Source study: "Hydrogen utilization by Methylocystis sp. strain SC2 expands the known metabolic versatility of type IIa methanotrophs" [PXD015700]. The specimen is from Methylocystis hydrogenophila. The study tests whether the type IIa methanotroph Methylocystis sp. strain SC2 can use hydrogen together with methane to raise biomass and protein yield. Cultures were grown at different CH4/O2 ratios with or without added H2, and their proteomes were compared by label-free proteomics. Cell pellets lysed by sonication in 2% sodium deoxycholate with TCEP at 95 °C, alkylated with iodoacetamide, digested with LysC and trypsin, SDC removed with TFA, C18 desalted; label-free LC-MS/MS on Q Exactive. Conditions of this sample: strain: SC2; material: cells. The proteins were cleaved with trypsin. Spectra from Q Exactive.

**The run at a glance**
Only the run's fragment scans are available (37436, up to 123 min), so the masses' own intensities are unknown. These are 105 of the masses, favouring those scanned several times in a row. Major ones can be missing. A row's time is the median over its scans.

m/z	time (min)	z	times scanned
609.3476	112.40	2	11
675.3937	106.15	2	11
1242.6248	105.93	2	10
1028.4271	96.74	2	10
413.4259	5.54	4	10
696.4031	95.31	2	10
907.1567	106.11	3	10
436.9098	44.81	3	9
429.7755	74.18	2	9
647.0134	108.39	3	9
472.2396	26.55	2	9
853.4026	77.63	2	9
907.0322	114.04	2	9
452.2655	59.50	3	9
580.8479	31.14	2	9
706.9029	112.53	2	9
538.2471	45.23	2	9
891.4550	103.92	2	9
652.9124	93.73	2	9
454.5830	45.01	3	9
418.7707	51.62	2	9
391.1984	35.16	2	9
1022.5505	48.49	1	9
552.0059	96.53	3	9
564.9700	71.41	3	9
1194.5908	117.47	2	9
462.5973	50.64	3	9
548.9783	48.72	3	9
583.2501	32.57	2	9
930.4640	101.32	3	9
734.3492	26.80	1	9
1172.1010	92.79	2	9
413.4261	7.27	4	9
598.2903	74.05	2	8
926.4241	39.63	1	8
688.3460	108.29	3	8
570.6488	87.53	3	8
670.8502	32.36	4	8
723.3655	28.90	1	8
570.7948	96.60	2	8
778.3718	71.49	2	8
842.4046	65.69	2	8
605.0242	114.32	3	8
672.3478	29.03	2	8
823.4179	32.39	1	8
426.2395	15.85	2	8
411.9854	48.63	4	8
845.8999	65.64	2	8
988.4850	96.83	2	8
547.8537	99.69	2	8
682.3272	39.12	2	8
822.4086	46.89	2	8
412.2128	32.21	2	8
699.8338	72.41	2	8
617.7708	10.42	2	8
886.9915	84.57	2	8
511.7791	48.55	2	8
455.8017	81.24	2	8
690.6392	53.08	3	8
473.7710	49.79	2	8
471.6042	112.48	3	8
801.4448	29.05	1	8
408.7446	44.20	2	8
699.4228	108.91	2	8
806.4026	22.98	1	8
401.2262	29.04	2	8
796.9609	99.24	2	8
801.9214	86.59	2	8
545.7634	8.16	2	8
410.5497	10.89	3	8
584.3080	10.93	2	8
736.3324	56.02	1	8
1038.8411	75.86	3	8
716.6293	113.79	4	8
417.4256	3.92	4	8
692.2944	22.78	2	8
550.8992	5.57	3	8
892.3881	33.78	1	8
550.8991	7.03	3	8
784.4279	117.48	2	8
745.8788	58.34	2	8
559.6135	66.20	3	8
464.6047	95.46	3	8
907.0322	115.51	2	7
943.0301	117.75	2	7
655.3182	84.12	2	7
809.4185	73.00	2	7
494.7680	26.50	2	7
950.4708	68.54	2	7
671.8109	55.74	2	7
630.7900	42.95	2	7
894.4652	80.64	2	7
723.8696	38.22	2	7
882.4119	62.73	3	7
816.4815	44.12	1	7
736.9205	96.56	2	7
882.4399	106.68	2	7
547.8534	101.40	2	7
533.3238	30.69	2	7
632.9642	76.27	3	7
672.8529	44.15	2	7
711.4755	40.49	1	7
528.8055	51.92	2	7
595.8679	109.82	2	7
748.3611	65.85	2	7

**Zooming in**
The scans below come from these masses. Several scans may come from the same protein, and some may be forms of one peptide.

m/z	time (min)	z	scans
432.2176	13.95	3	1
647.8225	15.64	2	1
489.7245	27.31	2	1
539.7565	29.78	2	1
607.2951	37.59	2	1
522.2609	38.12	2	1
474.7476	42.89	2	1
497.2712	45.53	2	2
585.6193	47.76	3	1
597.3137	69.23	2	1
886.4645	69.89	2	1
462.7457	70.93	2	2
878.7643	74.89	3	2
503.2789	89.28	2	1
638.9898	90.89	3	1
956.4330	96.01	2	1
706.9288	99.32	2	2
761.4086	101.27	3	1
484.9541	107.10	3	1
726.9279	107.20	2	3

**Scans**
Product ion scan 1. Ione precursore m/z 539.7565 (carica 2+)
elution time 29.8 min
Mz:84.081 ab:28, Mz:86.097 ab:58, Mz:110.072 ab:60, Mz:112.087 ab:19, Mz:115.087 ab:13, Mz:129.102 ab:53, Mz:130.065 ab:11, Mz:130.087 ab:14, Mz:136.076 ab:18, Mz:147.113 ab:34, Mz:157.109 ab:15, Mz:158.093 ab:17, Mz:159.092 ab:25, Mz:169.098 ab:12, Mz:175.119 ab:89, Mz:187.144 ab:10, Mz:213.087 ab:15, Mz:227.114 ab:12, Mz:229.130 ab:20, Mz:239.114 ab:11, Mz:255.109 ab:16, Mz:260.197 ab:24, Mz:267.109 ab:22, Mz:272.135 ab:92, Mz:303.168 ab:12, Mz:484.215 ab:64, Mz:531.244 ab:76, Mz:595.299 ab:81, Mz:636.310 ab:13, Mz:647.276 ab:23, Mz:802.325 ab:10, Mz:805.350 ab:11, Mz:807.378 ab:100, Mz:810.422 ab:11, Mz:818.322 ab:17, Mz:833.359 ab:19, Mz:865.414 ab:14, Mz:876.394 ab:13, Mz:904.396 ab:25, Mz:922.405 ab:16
Assigned peaks:
175.119,y1 +R
595.299,y4 +YWA
807.378,y6 +PD
922.405,y7 +D
272.135,b2 +RD
484.215,b4 +PD
647.276,b5 +Y
833.359,b6 +W
904.396,b7 +A
157.109,y1-H2O
158.093,y1-NH3
229.130,y2-NH3
255.109,b2-NH3
876.394,a7
531.244,prec-NH3++
213.087,internal DP
112.087,imm R-NH3
136.076,imm Y
159.092,imm W
Top candidate: RDPDYWAR
Conf.: 99%
Source protein: ABC transporter substrate-binding protein (F7D13_10795, A0ABX6EM08, Methylocystis rosea)

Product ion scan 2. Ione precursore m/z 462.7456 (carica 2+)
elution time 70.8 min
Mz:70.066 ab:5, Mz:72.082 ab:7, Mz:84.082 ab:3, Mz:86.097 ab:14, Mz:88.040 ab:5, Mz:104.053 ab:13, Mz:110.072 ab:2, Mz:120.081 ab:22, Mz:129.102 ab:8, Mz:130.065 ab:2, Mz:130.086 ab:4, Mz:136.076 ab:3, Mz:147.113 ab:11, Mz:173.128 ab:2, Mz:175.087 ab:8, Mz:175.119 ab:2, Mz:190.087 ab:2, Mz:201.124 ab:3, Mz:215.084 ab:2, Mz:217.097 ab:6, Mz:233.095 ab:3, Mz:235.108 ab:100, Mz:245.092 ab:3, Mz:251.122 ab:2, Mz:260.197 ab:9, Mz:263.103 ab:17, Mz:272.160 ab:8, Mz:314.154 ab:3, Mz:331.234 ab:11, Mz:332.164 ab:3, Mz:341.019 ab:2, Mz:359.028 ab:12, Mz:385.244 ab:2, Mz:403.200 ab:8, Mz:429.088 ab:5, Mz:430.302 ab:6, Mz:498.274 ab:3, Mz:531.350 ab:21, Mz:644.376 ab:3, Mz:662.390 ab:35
Assigned peaks:
147.113,y1 +K
260.197,y2 +L
331.234,y3 +A
430.302,y4 +V
531.350,y5 +T
662.390,y6 +M
263.103,b2 +DF
129.102,y1-H2O
130.086,y1-NH3
644.376,y6-H2O
245.092,b2-H2O
88.040,a1
235.108,a2
173.128,internal TV-CO
201.124,internal TV
215.084,internal MT-H2O
233.095,internal MT
272.160,internal TVA
314.154,internal MTV-H2O
332.164,internal MTV
385.244,internal TVAL
403.200,internal MTVA
72.082,imm V
84.082,imm K-NH3
86.097,imm L/I
104.053,imm M
120.081,imm F
Top candidate: DFMTVALK
Conf.: 99%
Source protein: Penicillin-binding protein 1A (F7D13_13975, A0ABX6ELZ7, Methylocystis rosea)

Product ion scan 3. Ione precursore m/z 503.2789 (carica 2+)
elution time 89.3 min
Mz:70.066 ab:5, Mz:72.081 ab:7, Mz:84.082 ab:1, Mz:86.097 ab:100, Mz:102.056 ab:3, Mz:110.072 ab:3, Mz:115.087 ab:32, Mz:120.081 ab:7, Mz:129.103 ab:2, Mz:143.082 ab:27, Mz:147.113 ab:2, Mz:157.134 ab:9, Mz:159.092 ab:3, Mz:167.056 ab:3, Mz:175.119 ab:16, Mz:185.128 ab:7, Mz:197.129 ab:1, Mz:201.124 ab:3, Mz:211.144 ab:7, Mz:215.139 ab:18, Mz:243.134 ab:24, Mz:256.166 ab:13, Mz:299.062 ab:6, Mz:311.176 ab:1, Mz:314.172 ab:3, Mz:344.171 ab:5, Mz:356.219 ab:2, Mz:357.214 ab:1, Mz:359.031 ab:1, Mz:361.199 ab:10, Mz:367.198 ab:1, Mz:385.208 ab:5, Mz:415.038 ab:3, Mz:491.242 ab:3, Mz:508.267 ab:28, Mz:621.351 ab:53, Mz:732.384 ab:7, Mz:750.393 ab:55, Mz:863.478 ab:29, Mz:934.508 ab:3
Assigned peaks:
175.119,y1 +R
361.199,y2 +W
508.267,y3 +F
621.351,y4 +L
311.176,y4++
750.393,y5 +E
863.478,y6 +L
934.508,y7 +A
143.082,b2 +AA
256.166,b3 +L
385.208,b4 +E
344.171,y2-NH3
491.242,y3-NH3
732.384,y5-H2O
367.198,b4-H2O
115.087,a2
357.214,a4
157.134,internal AL-CO
185.128,internal AL
215.139,internal LE-CO
243.134,internal LE
314.172,internal ALE
356.219,internal LEL
86.097,imm L/I
102.056,imm E
120.081,imm F
159.092,imm W
Top candidate: AALELFWR
Conf.: 99%
Source protein: Patatin-like phospholipase family protein (F7D13_05840, A0ABX6EFP3, Methylocystis rosea)

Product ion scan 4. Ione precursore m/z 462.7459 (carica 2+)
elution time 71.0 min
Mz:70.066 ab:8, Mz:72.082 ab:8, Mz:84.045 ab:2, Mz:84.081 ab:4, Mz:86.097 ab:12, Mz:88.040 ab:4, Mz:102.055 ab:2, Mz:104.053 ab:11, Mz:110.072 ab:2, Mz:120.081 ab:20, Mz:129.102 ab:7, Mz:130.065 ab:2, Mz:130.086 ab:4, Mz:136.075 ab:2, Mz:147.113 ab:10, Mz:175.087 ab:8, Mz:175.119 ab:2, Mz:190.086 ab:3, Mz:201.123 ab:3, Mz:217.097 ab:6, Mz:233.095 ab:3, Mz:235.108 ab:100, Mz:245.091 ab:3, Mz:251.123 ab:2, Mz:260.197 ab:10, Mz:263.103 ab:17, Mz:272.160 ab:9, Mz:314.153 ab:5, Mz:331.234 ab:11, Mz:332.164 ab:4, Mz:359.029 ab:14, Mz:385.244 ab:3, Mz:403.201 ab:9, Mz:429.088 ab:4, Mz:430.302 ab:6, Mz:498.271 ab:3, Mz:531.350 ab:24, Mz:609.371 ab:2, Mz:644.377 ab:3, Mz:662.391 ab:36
Same precursor as scan 2 and at about the same time. Recurring here: scan 2's b2, y1, y2, y3, y4, y5 and y6.
Assigned peaks:
147.113,y1 +K
260.197,y2 +L
331.234,y3 +A
430.302,y4 +V
531.350,y5 +T
662.391,y6 +M
263.103,b2 +DF
129.102,y1-H2O
130.086,y1-NH3
644.377,y6-H2O
245.091,b2-H2O
88.040,a1
235.108,a2
201.123,internal TV
233.095,internal MT
272.160,internal TVA
314.153,internal MTV-H2O
332.164,internal MTV
385.244,internal TVAL
403.201,internal MTVA
72.082,imm V
84.081,imm K-NH3
86.097,imm L/I
104.053,imm M
120.081,imm F
Top candidate: DFMTVALK
Conf.: 99%
Source protein: Penicillin-binding protein 1A (F7D13_13975, A0ABX6ELZ7, Methylocystis rosea)

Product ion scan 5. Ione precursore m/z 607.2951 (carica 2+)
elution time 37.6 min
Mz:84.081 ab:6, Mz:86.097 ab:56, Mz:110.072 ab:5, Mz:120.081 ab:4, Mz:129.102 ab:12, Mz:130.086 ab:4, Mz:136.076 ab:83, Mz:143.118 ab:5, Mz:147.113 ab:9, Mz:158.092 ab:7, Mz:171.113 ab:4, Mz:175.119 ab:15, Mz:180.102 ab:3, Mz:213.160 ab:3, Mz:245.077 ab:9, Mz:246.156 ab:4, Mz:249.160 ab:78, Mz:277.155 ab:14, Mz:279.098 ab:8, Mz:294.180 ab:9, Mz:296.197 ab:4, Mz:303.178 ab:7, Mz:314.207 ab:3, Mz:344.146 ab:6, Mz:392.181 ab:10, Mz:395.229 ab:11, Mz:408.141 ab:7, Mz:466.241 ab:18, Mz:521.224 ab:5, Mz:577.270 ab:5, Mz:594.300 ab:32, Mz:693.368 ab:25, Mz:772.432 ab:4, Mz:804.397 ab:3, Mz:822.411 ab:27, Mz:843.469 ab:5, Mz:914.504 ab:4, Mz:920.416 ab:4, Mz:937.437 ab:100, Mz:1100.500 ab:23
Assigned peaks:
175.119,y1 +R
303.178,y2 +Q
466.241,y3 +Y
594.300,y4 +Q
693.368,y5 +V
822.411,y6 +E
937.437,y7 +D
1100.500,y8 +Y
277.155,b2 +IY
392.181,b3 +D
521.224,b4 +E
158.092,y1-NH3
577.270,y4-NH3
804.397,y6-H2O
920.416,y7-NH3
249.160,a2
245.077,internal DE
279.098,internal YD
344.146,internal DEV
408.141,internal YDE
86.097,imm L/I
136.076,imm Y
Top candidate: IYDEVQYQR
Conf.: 99%
Source protein: ABC transporter substrate-binding protein (F7D13_10795, A0ABX6EM08, Methylocystis rosea)

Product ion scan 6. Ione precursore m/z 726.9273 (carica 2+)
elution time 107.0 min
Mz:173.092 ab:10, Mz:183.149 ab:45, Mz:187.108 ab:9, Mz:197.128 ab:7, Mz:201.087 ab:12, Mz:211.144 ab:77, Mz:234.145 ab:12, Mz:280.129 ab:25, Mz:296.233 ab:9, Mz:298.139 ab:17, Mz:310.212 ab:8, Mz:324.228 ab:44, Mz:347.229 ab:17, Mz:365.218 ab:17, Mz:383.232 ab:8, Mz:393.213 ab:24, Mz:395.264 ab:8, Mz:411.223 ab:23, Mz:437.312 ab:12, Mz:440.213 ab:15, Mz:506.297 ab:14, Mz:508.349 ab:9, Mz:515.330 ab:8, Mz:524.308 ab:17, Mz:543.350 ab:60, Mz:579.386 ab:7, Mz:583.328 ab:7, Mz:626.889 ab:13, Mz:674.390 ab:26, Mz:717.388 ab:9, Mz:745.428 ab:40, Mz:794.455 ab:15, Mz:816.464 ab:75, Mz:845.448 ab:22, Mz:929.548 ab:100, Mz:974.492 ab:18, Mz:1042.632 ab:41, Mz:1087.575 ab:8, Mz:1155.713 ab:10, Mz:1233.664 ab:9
Assigned peaks:
234.145,y2 +SK
347.229,y3 +L
543.350,y5 +PV
674.390,y6 +M
745.428,y7 +A
816.464,y8 +A
929.548,y9 +L
1042.632,y10 +I
1155.713,y11 +L
626.889,y12++ +P
201.087,b2 +EA
298.139,b3 +P
411.223,b4 +L
524.308,b5 +I
280.129,b3-H2O
393.213,b4-H2O
506.297,b5-H2O
173.092,a2
183.149,internal PL-CO
197.128,internal PV
211.144,internal PL
310.212,internal PVL
324.228,internal PLI
395.264,internal APLI
437.312,internal PLIL
508.349,internal PLILA
579.386,internal PLILAA
Top candidate: EAPLILAAMPVLSK
Conf.: 99%
Source protein: ABC transporter substrate-binding protein (F7D13_10795, A0ABX6EM08, Methylocystis rosea)

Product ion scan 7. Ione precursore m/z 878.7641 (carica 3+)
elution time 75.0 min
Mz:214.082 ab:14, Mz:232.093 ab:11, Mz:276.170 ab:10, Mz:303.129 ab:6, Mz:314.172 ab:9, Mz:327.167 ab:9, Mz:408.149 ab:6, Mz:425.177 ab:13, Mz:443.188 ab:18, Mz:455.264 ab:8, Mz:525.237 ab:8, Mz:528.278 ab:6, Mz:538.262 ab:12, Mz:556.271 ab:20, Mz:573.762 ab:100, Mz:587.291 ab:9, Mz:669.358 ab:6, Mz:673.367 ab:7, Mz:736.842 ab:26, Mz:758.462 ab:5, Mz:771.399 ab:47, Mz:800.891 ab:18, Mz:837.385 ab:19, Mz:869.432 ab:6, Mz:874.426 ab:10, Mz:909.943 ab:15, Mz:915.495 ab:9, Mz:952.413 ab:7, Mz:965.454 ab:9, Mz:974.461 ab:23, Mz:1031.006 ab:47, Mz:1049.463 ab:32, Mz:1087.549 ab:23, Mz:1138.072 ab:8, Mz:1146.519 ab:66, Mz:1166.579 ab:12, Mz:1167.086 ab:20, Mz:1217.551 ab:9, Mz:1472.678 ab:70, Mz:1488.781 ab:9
Assigned peaks:
587.291,y7
837.385,y9 +SY
952.413,y10 +D
1049.463,y11 +P
525.237,y11++
1146.519,y12 +P
573.762,y12++
1217.551,y13 +A
1472.678,y16 +PGT
736.842,y16++
800.891,y17++ +K
874.426,y18++ +F
909.943,y19++ +A
974.461,y20++ +E
1031.006,y21++ +L
1087.549,y22++ +I
1138.072,y23++ +T
1166.579,y24++ +G
232.093,b3 +SSG
303.129,b4 +A
1488.781,b16
965.454,y20-H2O++
214.082,b3-H2O
443.188,b6-H2O
556.271,b7-H2O
669.358,b8-H2O
869.432,b10-H2O
276.170,internal FK
314.172,internal LEA
327.167,internal PGTA
1167.086,y24++ 13C
Top candidate: SSGAGTILEAFKPGTAPPDSYSGGGGPR
Conf.: 99%
Source protein: Penicillin-binding protein 1A (F7D13_13975, A0ABX6ELZ7, Methylocystis rosea)

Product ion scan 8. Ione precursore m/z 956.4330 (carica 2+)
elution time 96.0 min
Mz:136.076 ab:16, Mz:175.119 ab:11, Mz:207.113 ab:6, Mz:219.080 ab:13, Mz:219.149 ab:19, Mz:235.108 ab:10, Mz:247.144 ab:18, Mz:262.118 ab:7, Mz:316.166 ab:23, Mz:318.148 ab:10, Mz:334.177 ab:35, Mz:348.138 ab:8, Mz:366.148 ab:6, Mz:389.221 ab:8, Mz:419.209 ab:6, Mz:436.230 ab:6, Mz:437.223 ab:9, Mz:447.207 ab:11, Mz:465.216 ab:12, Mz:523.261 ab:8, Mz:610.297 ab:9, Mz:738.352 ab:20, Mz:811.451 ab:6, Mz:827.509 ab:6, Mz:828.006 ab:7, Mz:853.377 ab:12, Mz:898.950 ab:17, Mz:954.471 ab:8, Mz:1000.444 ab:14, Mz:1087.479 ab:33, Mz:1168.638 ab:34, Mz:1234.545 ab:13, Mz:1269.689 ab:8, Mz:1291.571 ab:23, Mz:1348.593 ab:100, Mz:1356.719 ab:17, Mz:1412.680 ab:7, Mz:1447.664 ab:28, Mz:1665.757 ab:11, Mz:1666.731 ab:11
Assigned peaks:
175.119,y1 +R
436.230,y3 +FN
523.261,y4 +S
610.297,y5 +S
738.352,y6 +Q
853.377,y7 +D
1000.444,y8 +F
1087.479,y9 +S
1234.545,y10 +F
1291.571,y11 +G
1348.593,y12 +G
1447.664,y13 +V
247.144,b2 +VF
334.177,b3 +S
465.216,b4 +M
419.209,y3-NH3
316.166,b3-H2O
447.207,b4-H2O
219.149,a2
437.223,a4
207.113,internal FS-CO
219.080,internal SM
235.108,internal FS
262.118,internal FN
318.148,internal SMV
348.138,internal FSM-H2O
366.148,internal FSM
Top candidate: VFSMVGGFSFDQSSFNR
Conf.: 99%
Source protein: Penicillin-binding protein 1A (F7D13_13975, A0ABX6ELZ7, Methylocystis rosea)

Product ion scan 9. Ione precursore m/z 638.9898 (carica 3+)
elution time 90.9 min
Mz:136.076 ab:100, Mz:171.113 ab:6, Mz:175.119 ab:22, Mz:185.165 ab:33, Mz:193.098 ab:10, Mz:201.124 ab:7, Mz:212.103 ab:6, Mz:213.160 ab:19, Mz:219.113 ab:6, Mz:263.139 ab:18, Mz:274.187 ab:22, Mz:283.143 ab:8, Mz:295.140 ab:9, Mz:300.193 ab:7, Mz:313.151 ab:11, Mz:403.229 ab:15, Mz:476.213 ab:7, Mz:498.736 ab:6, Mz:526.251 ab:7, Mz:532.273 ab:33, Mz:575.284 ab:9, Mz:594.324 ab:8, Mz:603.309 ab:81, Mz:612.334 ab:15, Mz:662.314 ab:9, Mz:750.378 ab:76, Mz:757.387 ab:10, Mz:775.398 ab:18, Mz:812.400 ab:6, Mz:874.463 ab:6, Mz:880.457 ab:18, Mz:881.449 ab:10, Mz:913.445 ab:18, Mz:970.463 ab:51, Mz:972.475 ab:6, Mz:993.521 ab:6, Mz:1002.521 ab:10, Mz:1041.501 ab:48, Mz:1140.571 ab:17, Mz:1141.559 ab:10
Assigned peaks:
175.119,y1 +R
274.187,y2 +V
403.229,y3 +E
532.273,y4 +E
603.309,y5 +A
750.378,y6 +F
913.445,y7 +Y
970.463,y8 +G
1041.501,y9 +A
1140.571,y10 +V
213.160,b2 +VL
300.193,b3 +S
612.334,b6 +PNT
775.398,b7 +Y
874.463,b8 +V
1002.521,b10 +AG
594.324,b6-H2O
757.387,b7-H2O
185.165,a2
171.113,internal VA
201.124,internal LS
212.103,internal PN
219.113,internal FA
263.139,internal YV
295.140,internal PNT-H2O
313.151,internal PNT
476.213,internal PNTY
575.284,internal PNTYV
136.076,imm Y
Top candidate: VLSPNTYVAGYFAEEVR
Conf.: 99%
Source protein: Penicillin-binding protein 1A (F7D13_13975, A0ABX6ELZ7, Methylocystis rosea)

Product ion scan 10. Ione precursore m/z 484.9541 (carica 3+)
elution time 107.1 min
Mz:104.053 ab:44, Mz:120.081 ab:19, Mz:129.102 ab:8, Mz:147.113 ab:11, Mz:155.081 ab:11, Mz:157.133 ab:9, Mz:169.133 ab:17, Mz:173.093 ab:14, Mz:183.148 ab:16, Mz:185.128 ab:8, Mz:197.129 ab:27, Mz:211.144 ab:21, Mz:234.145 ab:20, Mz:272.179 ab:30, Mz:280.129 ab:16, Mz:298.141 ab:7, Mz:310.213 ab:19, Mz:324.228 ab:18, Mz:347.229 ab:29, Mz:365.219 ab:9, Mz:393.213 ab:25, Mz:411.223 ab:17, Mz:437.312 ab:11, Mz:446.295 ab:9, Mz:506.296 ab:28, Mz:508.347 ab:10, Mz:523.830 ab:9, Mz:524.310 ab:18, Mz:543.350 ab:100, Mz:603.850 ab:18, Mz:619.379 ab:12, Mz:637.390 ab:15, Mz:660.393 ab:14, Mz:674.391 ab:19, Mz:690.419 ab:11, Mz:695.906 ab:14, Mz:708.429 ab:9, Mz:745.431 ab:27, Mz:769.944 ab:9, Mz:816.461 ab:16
The same neutral mass as scan 6, at another charge and at about the same time. Shared peaks include scan 6's b4, b5, y2, y3, y5, y6, y7 and y8.
Assigned peaks:
147.113,y1 +K
234.145,y2 +S
347.229,y3 +L
446.295,y4 +V
543.350,y5 +P
272.179,y5++
674.391,y6 +M
745.431,y7 +A
816.461,y8 +A
298.141,b3 +EAP
411.223,b4 +L
524.310,b5 +I
637.390,b6 +L
708.429,b7 +A
129.102,y1-H2O
280.129,b3-H2O
393.213,b4-H2O
506.296,b5-H2O
619.379,b6-H2O
690.419,b7-H2O
173.093,a2
157.133,internal LA-CO
169.133,internal PV-CO
183.148,internal PL-CO
185.128,internal LA
197.129,internal PV
211.144,internal PL
310.213,internal PVL
324.228,internal PLI
437.312,internal PLIL
508.347,internal PLILA
104.053,imm M
Top candidate: EAPLILAAMPVLSK
Conf.: 99%
Source protein: ABC transporter substrate-binding protein (F7D13_10795, A0ABX6EM08, Methylocystis rosea)

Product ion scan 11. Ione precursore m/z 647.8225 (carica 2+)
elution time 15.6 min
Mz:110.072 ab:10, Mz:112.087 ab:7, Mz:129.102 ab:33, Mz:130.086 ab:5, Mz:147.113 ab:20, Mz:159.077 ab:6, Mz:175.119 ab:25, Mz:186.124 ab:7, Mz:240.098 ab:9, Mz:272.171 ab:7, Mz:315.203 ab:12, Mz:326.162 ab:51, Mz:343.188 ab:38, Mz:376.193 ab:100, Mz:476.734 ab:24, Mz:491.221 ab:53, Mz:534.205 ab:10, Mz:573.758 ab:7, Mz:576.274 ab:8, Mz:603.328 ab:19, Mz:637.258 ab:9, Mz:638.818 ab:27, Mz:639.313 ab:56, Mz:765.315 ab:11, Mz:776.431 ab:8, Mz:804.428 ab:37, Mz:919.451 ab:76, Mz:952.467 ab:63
Assigned peaks:
175.119,y1 +R
376.193,y4 +GSG
491.221,y5 +D
952.467,y9
476.734,y9++
343.188,b2 +WR
804.428,b6
919.451,b7 +D
326.162,b2-NH3
776.431,a6
638.818,prec-H2O++
639.313,prec-NH3++
110.072,imm H
112.087,imm R-NH3
Top candidate: WRPVQHDGSGR
Conf.: 90%
Source protein: ABC transporter substrate-binding protein (F7D13_10795, A0ABX6EM08, Methylocystis rosea)

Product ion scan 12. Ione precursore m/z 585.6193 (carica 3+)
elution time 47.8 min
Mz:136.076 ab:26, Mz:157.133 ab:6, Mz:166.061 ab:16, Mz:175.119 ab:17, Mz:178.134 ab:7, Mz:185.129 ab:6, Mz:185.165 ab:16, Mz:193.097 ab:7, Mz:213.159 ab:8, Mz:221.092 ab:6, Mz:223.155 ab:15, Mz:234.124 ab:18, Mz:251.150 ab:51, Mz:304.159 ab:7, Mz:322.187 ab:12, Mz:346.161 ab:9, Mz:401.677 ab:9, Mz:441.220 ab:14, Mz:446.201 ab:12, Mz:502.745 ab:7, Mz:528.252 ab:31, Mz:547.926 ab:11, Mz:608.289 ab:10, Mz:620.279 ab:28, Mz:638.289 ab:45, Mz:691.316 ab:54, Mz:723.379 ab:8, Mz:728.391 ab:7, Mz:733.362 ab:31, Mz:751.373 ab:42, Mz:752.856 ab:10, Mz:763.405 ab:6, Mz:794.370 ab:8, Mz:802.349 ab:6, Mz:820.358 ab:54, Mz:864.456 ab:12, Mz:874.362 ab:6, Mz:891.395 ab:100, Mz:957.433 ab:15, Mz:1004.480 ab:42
Assigned peaks:
175.119,y1 +R
304.159,y2 +E
441.220,y3 +H
528.252,y4 +S
691.316,y5 +Y
346.161,y5++
820.358,y6 +E
891.395,y7 +A
446.201,y7++
1004.480,y8 +L
502.745,y8++
752.856,y14++
547.926,y15+++ +H
251.150,b2 +LH
322.187,b3 +A
638.289,b7
751.373,b8 +I
864.456,b9 +L
802.349,y6-H2O
401.677,y6-H2O++
874.362,y7-NH3
620.279,b7-H2O
733.362,b8-H2O
223.155,a2
723.379,a8
157.133,internal LA-CO
185.129,internal LA
136.076,imm Y
Top candidate: LHAGDGSILAEYSHER
Conf.: 99%
Source protein: Penicillin-binding protein 1A (F7D13_13975, A0ABX6ELZ7, Methylocystis rosea)

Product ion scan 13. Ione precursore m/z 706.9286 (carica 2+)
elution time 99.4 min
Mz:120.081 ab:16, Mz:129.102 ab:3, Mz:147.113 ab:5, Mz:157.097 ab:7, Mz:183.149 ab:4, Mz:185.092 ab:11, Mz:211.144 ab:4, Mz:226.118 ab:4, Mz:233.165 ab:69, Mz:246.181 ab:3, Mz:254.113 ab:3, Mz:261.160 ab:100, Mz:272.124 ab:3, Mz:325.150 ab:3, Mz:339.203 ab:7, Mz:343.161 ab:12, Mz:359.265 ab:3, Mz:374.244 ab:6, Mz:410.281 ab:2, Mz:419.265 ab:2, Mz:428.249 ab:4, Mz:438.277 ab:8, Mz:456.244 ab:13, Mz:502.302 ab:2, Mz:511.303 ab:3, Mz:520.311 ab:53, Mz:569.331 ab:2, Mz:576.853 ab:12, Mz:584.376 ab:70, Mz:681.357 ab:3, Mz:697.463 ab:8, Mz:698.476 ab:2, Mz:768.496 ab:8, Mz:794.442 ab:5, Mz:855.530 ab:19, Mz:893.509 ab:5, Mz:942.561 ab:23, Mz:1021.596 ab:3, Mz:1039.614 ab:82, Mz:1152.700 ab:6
Assigned peaks:
147.113,y1 +K
246.181,y2 +V
359.265,y3 +L
584.376,y5 +PQ
697.463,y6 +I
768.496,y7 +A
855.530,y8 +S
942.561,y9 +S
1039.614,y10 +P
520.311,y10++
1152.700,y11 +L
576.853,y11++
261.160,b2 +LF
374.244,b3 +L
129.102,y1-H2O
419.265,y8-H2O++
1021.596,y10-H2O
511.303,y10-H2O++
233.165,a2
157.097,internal PS-CO
183.149,internal LP-CO
185.092,internal PS
211.144,internal LP
226.118,internal PQ
254.113,internal PSS-H2O
272.124,internal PSS
339.203,internal IPQ
343.161,internal PSSA
456.244,internal PSSAI
120.081,imm F
Top candidate: LFLPSSAIPQLVK
Conf.: 99%
Source protein: Penicillin-binding protein 1A (F7D13_13975, A0ABX6ELZ7, Methylocystis rosea)

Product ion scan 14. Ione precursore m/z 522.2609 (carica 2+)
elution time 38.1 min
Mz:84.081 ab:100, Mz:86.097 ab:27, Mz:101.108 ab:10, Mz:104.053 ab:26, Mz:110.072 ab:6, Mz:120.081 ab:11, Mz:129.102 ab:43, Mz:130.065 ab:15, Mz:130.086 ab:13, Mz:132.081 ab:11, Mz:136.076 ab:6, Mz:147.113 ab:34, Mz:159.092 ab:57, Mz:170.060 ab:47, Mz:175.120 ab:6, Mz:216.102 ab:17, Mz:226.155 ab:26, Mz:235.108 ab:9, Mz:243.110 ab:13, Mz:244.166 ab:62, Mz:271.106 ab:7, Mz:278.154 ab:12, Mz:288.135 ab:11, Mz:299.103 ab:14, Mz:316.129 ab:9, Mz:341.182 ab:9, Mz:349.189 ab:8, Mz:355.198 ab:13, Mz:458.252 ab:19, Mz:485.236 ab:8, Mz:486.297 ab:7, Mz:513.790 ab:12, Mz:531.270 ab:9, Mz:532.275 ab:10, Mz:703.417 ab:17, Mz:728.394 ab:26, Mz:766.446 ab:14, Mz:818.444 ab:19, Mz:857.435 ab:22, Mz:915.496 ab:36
Assigned peaks:
147.113,y1 +K
244.166,y2 +P
486.297,y4 +LE
728.394,y6 +NQ
857.435,y7 +E
316.129,b2 +WE
129.102,y1-H2O
130.086,y1-NH3
355.198,y3-H2O
288.135,a2
485.236,internal ENQL
84.081,imm K-NH3
86.097,imm L/I
101.108,imm K
159.092,imm W
Top candidate: WENQLEPK
Conf.: 99%
Source protein: Penicillin-binding protein 1A (F7D13_13975, A0ABX6ELZ7, Methylocystis rosea)
Another precursor seems to contribute: KPDGAILAMK (2+), giving b2 226.155, y2 278.154, b3 341.182, y3 349.189, y7 703.417, b8 766.446, y8 818.444, y9 915.496

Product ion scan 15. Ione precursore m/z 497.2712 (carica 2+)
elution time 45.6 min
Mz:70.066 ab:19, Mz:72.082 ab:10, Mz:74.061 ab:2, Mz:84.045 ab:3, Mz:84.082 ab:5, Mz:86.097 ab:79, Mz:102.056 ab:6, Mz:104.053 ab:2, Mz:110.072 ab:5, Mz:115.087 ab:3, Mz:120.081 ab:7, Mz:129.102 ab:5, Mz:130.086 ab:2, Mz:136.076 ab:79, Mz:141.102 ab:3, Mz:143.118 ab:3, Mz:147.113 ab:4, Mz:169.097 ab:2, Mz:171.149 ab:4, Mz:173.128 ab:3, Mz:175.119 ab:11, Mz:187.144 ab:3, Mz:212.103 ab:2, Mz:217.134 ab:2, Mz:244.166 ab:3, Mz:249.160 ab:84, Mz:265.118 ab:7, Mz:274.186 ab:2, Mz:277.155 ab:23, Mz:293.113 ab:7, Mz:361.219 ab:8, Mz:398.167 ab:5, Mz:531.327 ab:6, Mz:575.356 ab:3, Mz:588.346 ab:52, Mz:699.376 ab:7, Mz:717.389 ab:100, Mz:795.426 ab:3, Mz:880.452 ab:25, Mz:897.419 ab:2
Assigned peaks:
175.119,y1 +R
274.186,y2 +V
361.219,y3 +S
531.327,y5 +GL
588.346,y6 +G
717.389,y7 +E
880.452,y8 +Y
277.155,b2 +LY
699.376,y7-H2O
249.160,a2
265.118,internal YE-CO
293.113,internal YE
72.082,imm V
84.045,imm E-H2O
86.097,imm L/I
102.056,imm E
136.076,imm Y
Top candidate: LYEGGLSVR
Conf.: 99%
Source protein: Penicillin-binding protein 1A (F7D13_13975, A0ABX6ELZ7, Methylocystis rosea)

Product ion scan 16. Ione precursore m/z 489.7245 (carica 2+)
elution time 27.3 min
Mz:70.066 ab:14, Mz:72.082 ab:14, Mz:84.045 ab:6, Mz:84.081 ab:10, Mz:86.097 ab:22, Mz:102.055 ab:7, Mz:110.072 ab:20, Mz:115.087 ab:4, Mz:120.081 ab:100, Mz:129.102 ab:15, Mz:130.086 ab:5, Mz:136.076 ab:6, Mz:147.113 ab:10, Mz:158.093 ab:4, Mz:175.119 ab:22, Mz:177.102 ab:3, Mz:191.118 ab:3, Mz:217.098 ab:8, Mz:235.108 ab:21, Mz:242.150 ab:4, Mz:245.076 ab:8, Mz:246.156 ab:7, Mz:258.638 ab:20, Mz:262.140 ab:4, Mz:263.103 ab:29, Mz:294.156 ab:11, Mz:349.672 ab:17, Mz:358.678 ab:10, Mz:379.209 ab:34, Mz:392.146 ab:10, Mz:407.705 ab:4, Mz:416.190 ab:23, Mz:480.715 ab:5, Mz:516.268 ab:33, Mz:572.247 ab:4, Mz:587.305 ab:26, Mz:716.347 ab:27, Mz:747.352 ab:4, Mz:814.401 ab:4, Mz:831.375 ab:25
Assigned peaks:
175.119,y1 +R
379.209,y3 +GF
516.268,y4 +H
258.638,y4++
587.305,y5 +A
294.156,y5++
716.347,y6 +E
358.678,y6++
831.375,y7 +D
416.190,y7++
263.103,b2 +FD
392.146,b3 +E
158.093,y1-NH3
349.672,y6-H2O++
235.108,a2
480.715,prec-H2O++
245.076,internal DE
84.045,imm E-H2O
102.055,imm E
110.072,imm H
120.081,imm F
Top candidate: FDEAHGFR
Conf.: 99%
Source protein: a variant or close relative of Penicillin-binding protein 1A (F7D13_13975, A0ABX6ELZ7, Methylocystis rosea)

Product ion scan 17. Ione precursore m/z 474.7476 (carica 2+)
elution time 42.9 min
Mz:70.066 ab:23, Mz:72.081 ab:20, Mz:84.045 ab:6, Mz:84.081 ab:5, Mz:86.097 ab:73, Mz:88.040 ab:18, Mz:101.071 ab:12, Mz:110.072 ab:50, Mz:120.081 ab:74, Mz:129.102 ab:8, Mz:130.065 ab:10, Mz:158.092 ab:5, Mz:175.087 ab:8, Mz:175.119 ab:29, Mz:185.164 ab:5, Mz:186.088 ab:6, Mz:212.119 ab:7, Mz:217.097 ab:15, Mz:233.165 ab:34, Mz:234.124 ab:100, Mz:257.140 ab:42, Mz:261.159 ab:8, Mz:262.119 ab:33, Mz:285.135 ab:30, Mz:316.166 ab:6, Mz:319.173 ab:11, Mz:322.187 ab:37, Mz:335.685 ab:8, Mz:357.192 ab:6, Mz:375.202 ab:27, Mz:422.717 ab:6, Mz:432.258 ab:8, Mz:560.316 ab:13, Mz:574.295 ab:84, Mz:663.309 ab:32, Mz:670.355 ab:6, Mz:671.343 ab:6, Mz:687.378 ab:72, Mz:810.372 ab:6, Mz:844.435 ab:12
Assigned peaks:
175.119,y1 +R
574.295,y5
687.378,y6 +L
262.119,b2 +NF
375.202,b3 +L
158.092,y1-NH3
670.355,y6-NH3
357.192,b3-H2O
234.124,a2
233.165,internal FL-CO
261.159,internal FL
72.081,imm V
84.045,imm E-H2O
86.097,imm L/I
120.081,imm F
Top candidate: NFLVGNER
Conf.: 90%
Source protein: Penicillin-binding protein 1A (F7D13_13975, A0ABX6ELZ7, Methylocystis rosea)

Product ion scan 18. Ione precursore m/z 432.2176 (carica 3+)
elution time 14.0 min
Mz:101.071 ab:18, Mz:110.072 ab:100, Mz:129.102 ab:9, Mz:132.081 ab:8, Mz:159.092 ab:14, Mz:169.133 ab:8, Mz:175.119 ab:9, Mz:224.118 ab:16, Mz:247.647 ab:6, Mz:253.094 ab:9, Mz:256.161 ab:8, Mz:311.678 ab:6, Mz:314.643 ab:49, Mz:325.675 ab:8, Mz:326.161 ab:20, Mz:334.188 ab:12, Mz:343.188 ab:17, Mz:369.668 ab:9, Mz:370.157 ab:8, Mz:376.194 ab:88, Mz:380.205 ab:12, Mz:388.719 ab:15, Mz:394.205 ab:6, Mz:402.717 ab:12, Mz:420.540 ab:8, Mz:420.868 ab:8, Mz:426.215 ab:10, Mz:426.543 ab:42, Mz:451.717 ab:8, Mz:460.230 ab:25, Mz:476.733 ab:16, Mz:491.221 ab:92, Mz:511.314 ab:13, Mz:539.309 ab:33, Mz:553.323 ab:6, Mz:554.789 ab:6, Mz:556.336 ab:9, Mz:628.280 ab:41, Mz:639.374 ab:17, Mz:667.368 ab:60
The same neutral mass as scan 11, in a different charge state, but 2 min earlier. The peaks in common include that scan's b2, y1, y4, y5 and y9++.
Assigned peaks:
175.119,y1 +R
376.194,y4 +GSG
491.221,y5 +D
628.280,y6 +H
314.643,y6++
476.733,y9++ +PVQ
554.789,y10++ +R
343.188,b2 +WR
539.309,b4 +PV
667.368,b5 +Q
334.188,b5++
402.717,b6++ +H
460.230,b7++ +D
369.668,y7-H2O++
370.157,y7-NH3++
326.161,b2-NH3
325.675,b5-NH3++
394.205,b6-NH3++
451.717,b7-NH3++
511.314,a4
639.374,a5
426.215,prec-H2O+++
426.543,prec-NH3+++
253.094,internal HD
101.071,imm Q
110.072,imm H
159.092,imm W
Top candidate: WRPVQHDGSGR
Conf.: 99%
Source protein: ABC transporter substrate-binding protein (F7D13_10795, A0ABX6EM08, Methylocystis rosea)

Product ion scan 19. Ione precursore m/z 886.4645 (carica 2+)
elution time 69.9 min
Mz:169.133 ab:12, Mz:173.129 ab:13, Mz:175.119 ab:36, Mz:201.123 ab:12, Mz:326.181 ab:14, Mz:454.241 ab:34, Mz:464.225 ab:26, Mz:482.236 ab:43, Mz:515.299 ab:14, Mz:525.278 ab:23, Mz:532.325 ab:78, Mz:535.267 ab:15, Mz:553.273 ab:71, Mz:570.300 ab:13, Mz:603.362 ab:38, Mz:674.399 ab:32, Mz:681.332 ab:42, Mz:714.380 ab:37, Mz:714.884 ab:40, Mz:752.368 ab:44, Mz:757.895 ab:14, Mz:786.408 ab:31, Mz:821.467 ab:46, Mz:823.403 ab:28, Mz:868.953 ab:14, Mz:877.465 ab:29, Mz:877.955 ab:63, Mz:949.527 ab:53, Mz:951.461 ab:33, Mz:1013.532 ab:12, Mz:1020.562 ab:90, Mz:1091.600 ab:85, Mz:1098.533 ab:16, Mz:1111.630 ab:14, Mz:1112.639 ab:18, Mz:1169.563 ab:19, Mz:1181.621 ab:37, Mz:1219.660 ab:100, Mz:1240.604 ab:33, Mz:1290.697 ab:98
Assigned peaks:
175.119,y1 +R
532.325,y4 +PIF
603.362,y5 +A
674.399,y6 +A
821.467,y7 +F
949.527,y8 +Q
1020.562,y9 +A
1091.600,y10 +A
1219.660,y11 +Q
1290.697,y12 +A
714.380,y13++ +H
757.895,y14++ +S
786.408,y15++ +G
201.123,b2 +SL
482.236,b5 +GSH
553.273,b6 +A
681.332,b7 +Q
752.368,b8 +A
823.403,b9 +A
951.461,b10 +Q
1098.533,b11 +F
1169.563,b12 +A
1240.604,b13 +A
515.299,y4-NH3
464.225,b5-H2O
535.267,b6-H2O
173.129,a2
454.241,a5
525.278,a6
877.465,prec-H2O++
877.955,prec-NH3++
714.884,y13++ 13C
Top candidate: SLGSHAQAAQFAAPIFR
Conf.: 99%
Source protein: Penicillin-binding protein 1A (F7D13_13975, A0ABX6ELZ7, Methylocystis rosea)

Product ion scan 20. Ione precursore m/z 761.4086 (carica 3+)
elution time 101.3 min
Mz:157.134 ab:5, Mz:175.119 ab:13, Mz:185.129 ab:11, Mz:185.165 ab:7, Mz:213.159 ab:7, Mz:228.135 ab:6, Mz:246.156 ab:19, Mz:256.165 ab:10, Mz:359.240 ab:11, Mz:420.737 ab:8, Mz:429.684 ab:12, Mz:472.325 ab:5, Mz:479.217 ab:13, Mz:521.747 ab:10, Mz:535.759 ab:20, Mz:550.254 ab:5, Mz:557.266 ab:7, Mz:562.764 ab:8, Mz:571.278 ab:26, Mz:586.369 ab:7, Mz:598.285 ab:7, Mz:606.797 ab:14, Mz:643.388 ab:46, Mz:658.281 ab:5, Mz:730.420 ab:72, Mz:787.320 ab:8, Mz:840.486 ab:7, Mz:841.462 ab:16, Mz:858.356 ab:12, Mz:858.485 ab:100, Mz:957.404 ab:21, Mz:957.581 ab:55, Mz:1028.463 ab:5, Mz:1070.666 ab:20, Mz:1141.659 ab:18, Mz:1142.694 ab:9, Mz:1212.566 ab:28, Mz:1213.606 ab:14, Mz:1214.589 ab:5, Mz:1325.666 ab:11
Assigned peaks: none made
Top candidate: unknown

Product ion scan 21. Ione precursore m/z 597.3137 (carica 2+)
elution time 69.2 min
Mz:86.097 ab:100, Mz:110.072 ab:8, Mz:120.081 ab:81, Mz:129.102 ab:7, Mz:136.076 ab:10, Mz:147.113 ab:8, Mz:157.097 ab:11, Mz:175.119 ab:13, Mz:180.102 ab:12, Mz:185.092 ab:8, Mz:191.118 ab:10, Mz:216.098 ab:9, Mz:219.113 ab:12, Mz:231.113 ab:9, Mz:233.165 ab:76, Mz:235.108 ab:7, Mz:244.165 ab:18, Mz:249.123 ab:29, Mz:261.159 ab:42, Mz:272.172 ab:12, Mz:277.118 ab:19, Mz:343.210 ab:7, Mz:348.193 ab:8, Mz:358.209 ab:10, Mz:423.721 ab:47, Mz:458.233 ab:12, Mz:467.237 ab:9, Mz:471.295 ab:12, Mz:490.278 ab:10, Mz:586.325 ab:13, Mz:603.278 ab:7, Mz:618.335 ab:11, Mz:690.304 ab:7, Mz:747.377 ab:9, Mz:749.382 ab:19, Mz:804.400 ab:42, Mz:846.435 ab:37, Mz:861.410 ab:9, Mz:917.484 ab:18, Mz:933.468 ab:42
Assigned peaks:
147.113,y1 +K
244.165,y2 +P
358.209,y3 +N
471.295,y4 +L
586.325,y5 +D
749.382,y6 +Y
846.435,y7 +P
423.721,y7++
933.468,y8 +S
467.237,y8++
261.159,b2 +LF
348.193,b3 +S
129.102,y1-H2O
458.233,y8-H2O++
233.165,a2
157.097,internal SP-CO
185.092,internal SP
235.108,internal FS
603.278,internal PYDLN
86.097,imm L/I
120.081,imm F
136.076,imm Y
Top candidate: LFSPYDLNPK
Conf.: 99%
Source protein: Patatin-like phospholipase family protein (F7D13_05840, A0ABX6EFP3, Methylocystis rosea)

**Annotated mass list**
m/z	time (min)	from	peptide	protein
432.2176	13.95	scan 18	WRPVQHDGSGR	ABC transporter substrate-binding protein (A0ABX6EM08)
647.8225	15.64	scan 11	WRPVQHDGSGR	ABC transporter substrate-binding protein (A0ABX6EM08)
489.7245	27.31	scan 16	FDEAHGFR	a variant or close relative of Penicillin-binding protein 1A (A0ABX6ELZ7)
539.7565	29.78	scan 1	RDPDYWAR	ABC transporter substrate-binding protein (A0ABX6EM08)
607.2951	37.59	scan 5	IYDEVQYQR	ABC transporter substrate-binding protein (A0ABX6EM08)
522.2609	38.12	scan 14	WENQLEPK	Penicillin-binding protein 1A (A0ABX6ELZ7)
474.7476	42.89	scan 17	NFLVGNER	Penicillin-binding protein 1A (A0ABX6ELZ7)
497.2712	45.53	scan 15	LYEGGLSVR	Penicillin-binding protein 1A (A0ABX6ELZ7)
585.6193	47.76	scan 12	LHAGDGSILAEYSHER	Penicillin-binding protein 1A (A0ABX6ELZ7)
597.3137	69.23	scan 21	LFSPYDLNPK	Patatin-like phospholipase family protein (A0ABX6EFP3)
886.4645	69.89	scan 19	SLGSHAQAAQFAAPIFR	Penicillin-binding protein 1A (A0ABX6ELZ7)
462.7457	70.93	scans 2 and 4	DFMTVALK	Penicillin-binding protein 1A (A0ABX6ELZ7)
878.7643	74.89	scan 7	SSGAGTILEAFKPGTAPPDSYSGGGGPR	Penicillin-binding protein 1A (A0ABX6ELZ7)
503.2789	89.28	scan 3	AALELFWR	Patatin-like phospholipase family protein (A0ABX6EFP3)
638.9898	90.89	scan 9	VLSPNTYVAGYFAEEVR	Penicillin-binding protein 1A (A0ABX6ELZ7)
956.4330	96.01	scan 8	VFSMVGGFSFDQSSFNR	Penicillin-binding protein 1A (A0ABX6ELZ7)
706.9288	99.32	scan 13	LFLPSSAIPQLVK	Penicillin-binding protein 1A (A0ABX6ELZ7)
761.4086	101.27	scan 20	unknown	-
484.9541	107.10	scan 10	EAPLILAAMPVLSK	ABC transporter substrate-binding protein (A0ABX6EM08)
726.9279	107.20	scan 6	EAPLILAAMPVLSK	ABC transporter substrate-binding protein (A0ABX6EM08)

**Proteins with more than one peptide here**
- Scans 1, 5, 6, 10, 11 and 18: 4 peptides of ABC transporter substrate-binding protein (F7D13_10795, A0ABX6EM08, Methylocystis rosea). These scans cover residues 200-213, 250-257, 411-421 and 485-493 of its 621 residues.
- Scans 2, 4, 7, 8, 9, 12, 13, 14, 15, 16, 17 and 19: 11 peptides of Penicillin-binding protein 1A (F7D13_13975, A0ABX6ELZ7, Methylocystis rosea) or of its close relatives.
- Scans 3 and 21: 2 peptides of Patatin-like phospholipase family protein (F7D13_05840, A0ABX6EFP3, Methylocystis rosea). These scans cover residues 67-74 and 114-123 of its 339 residues.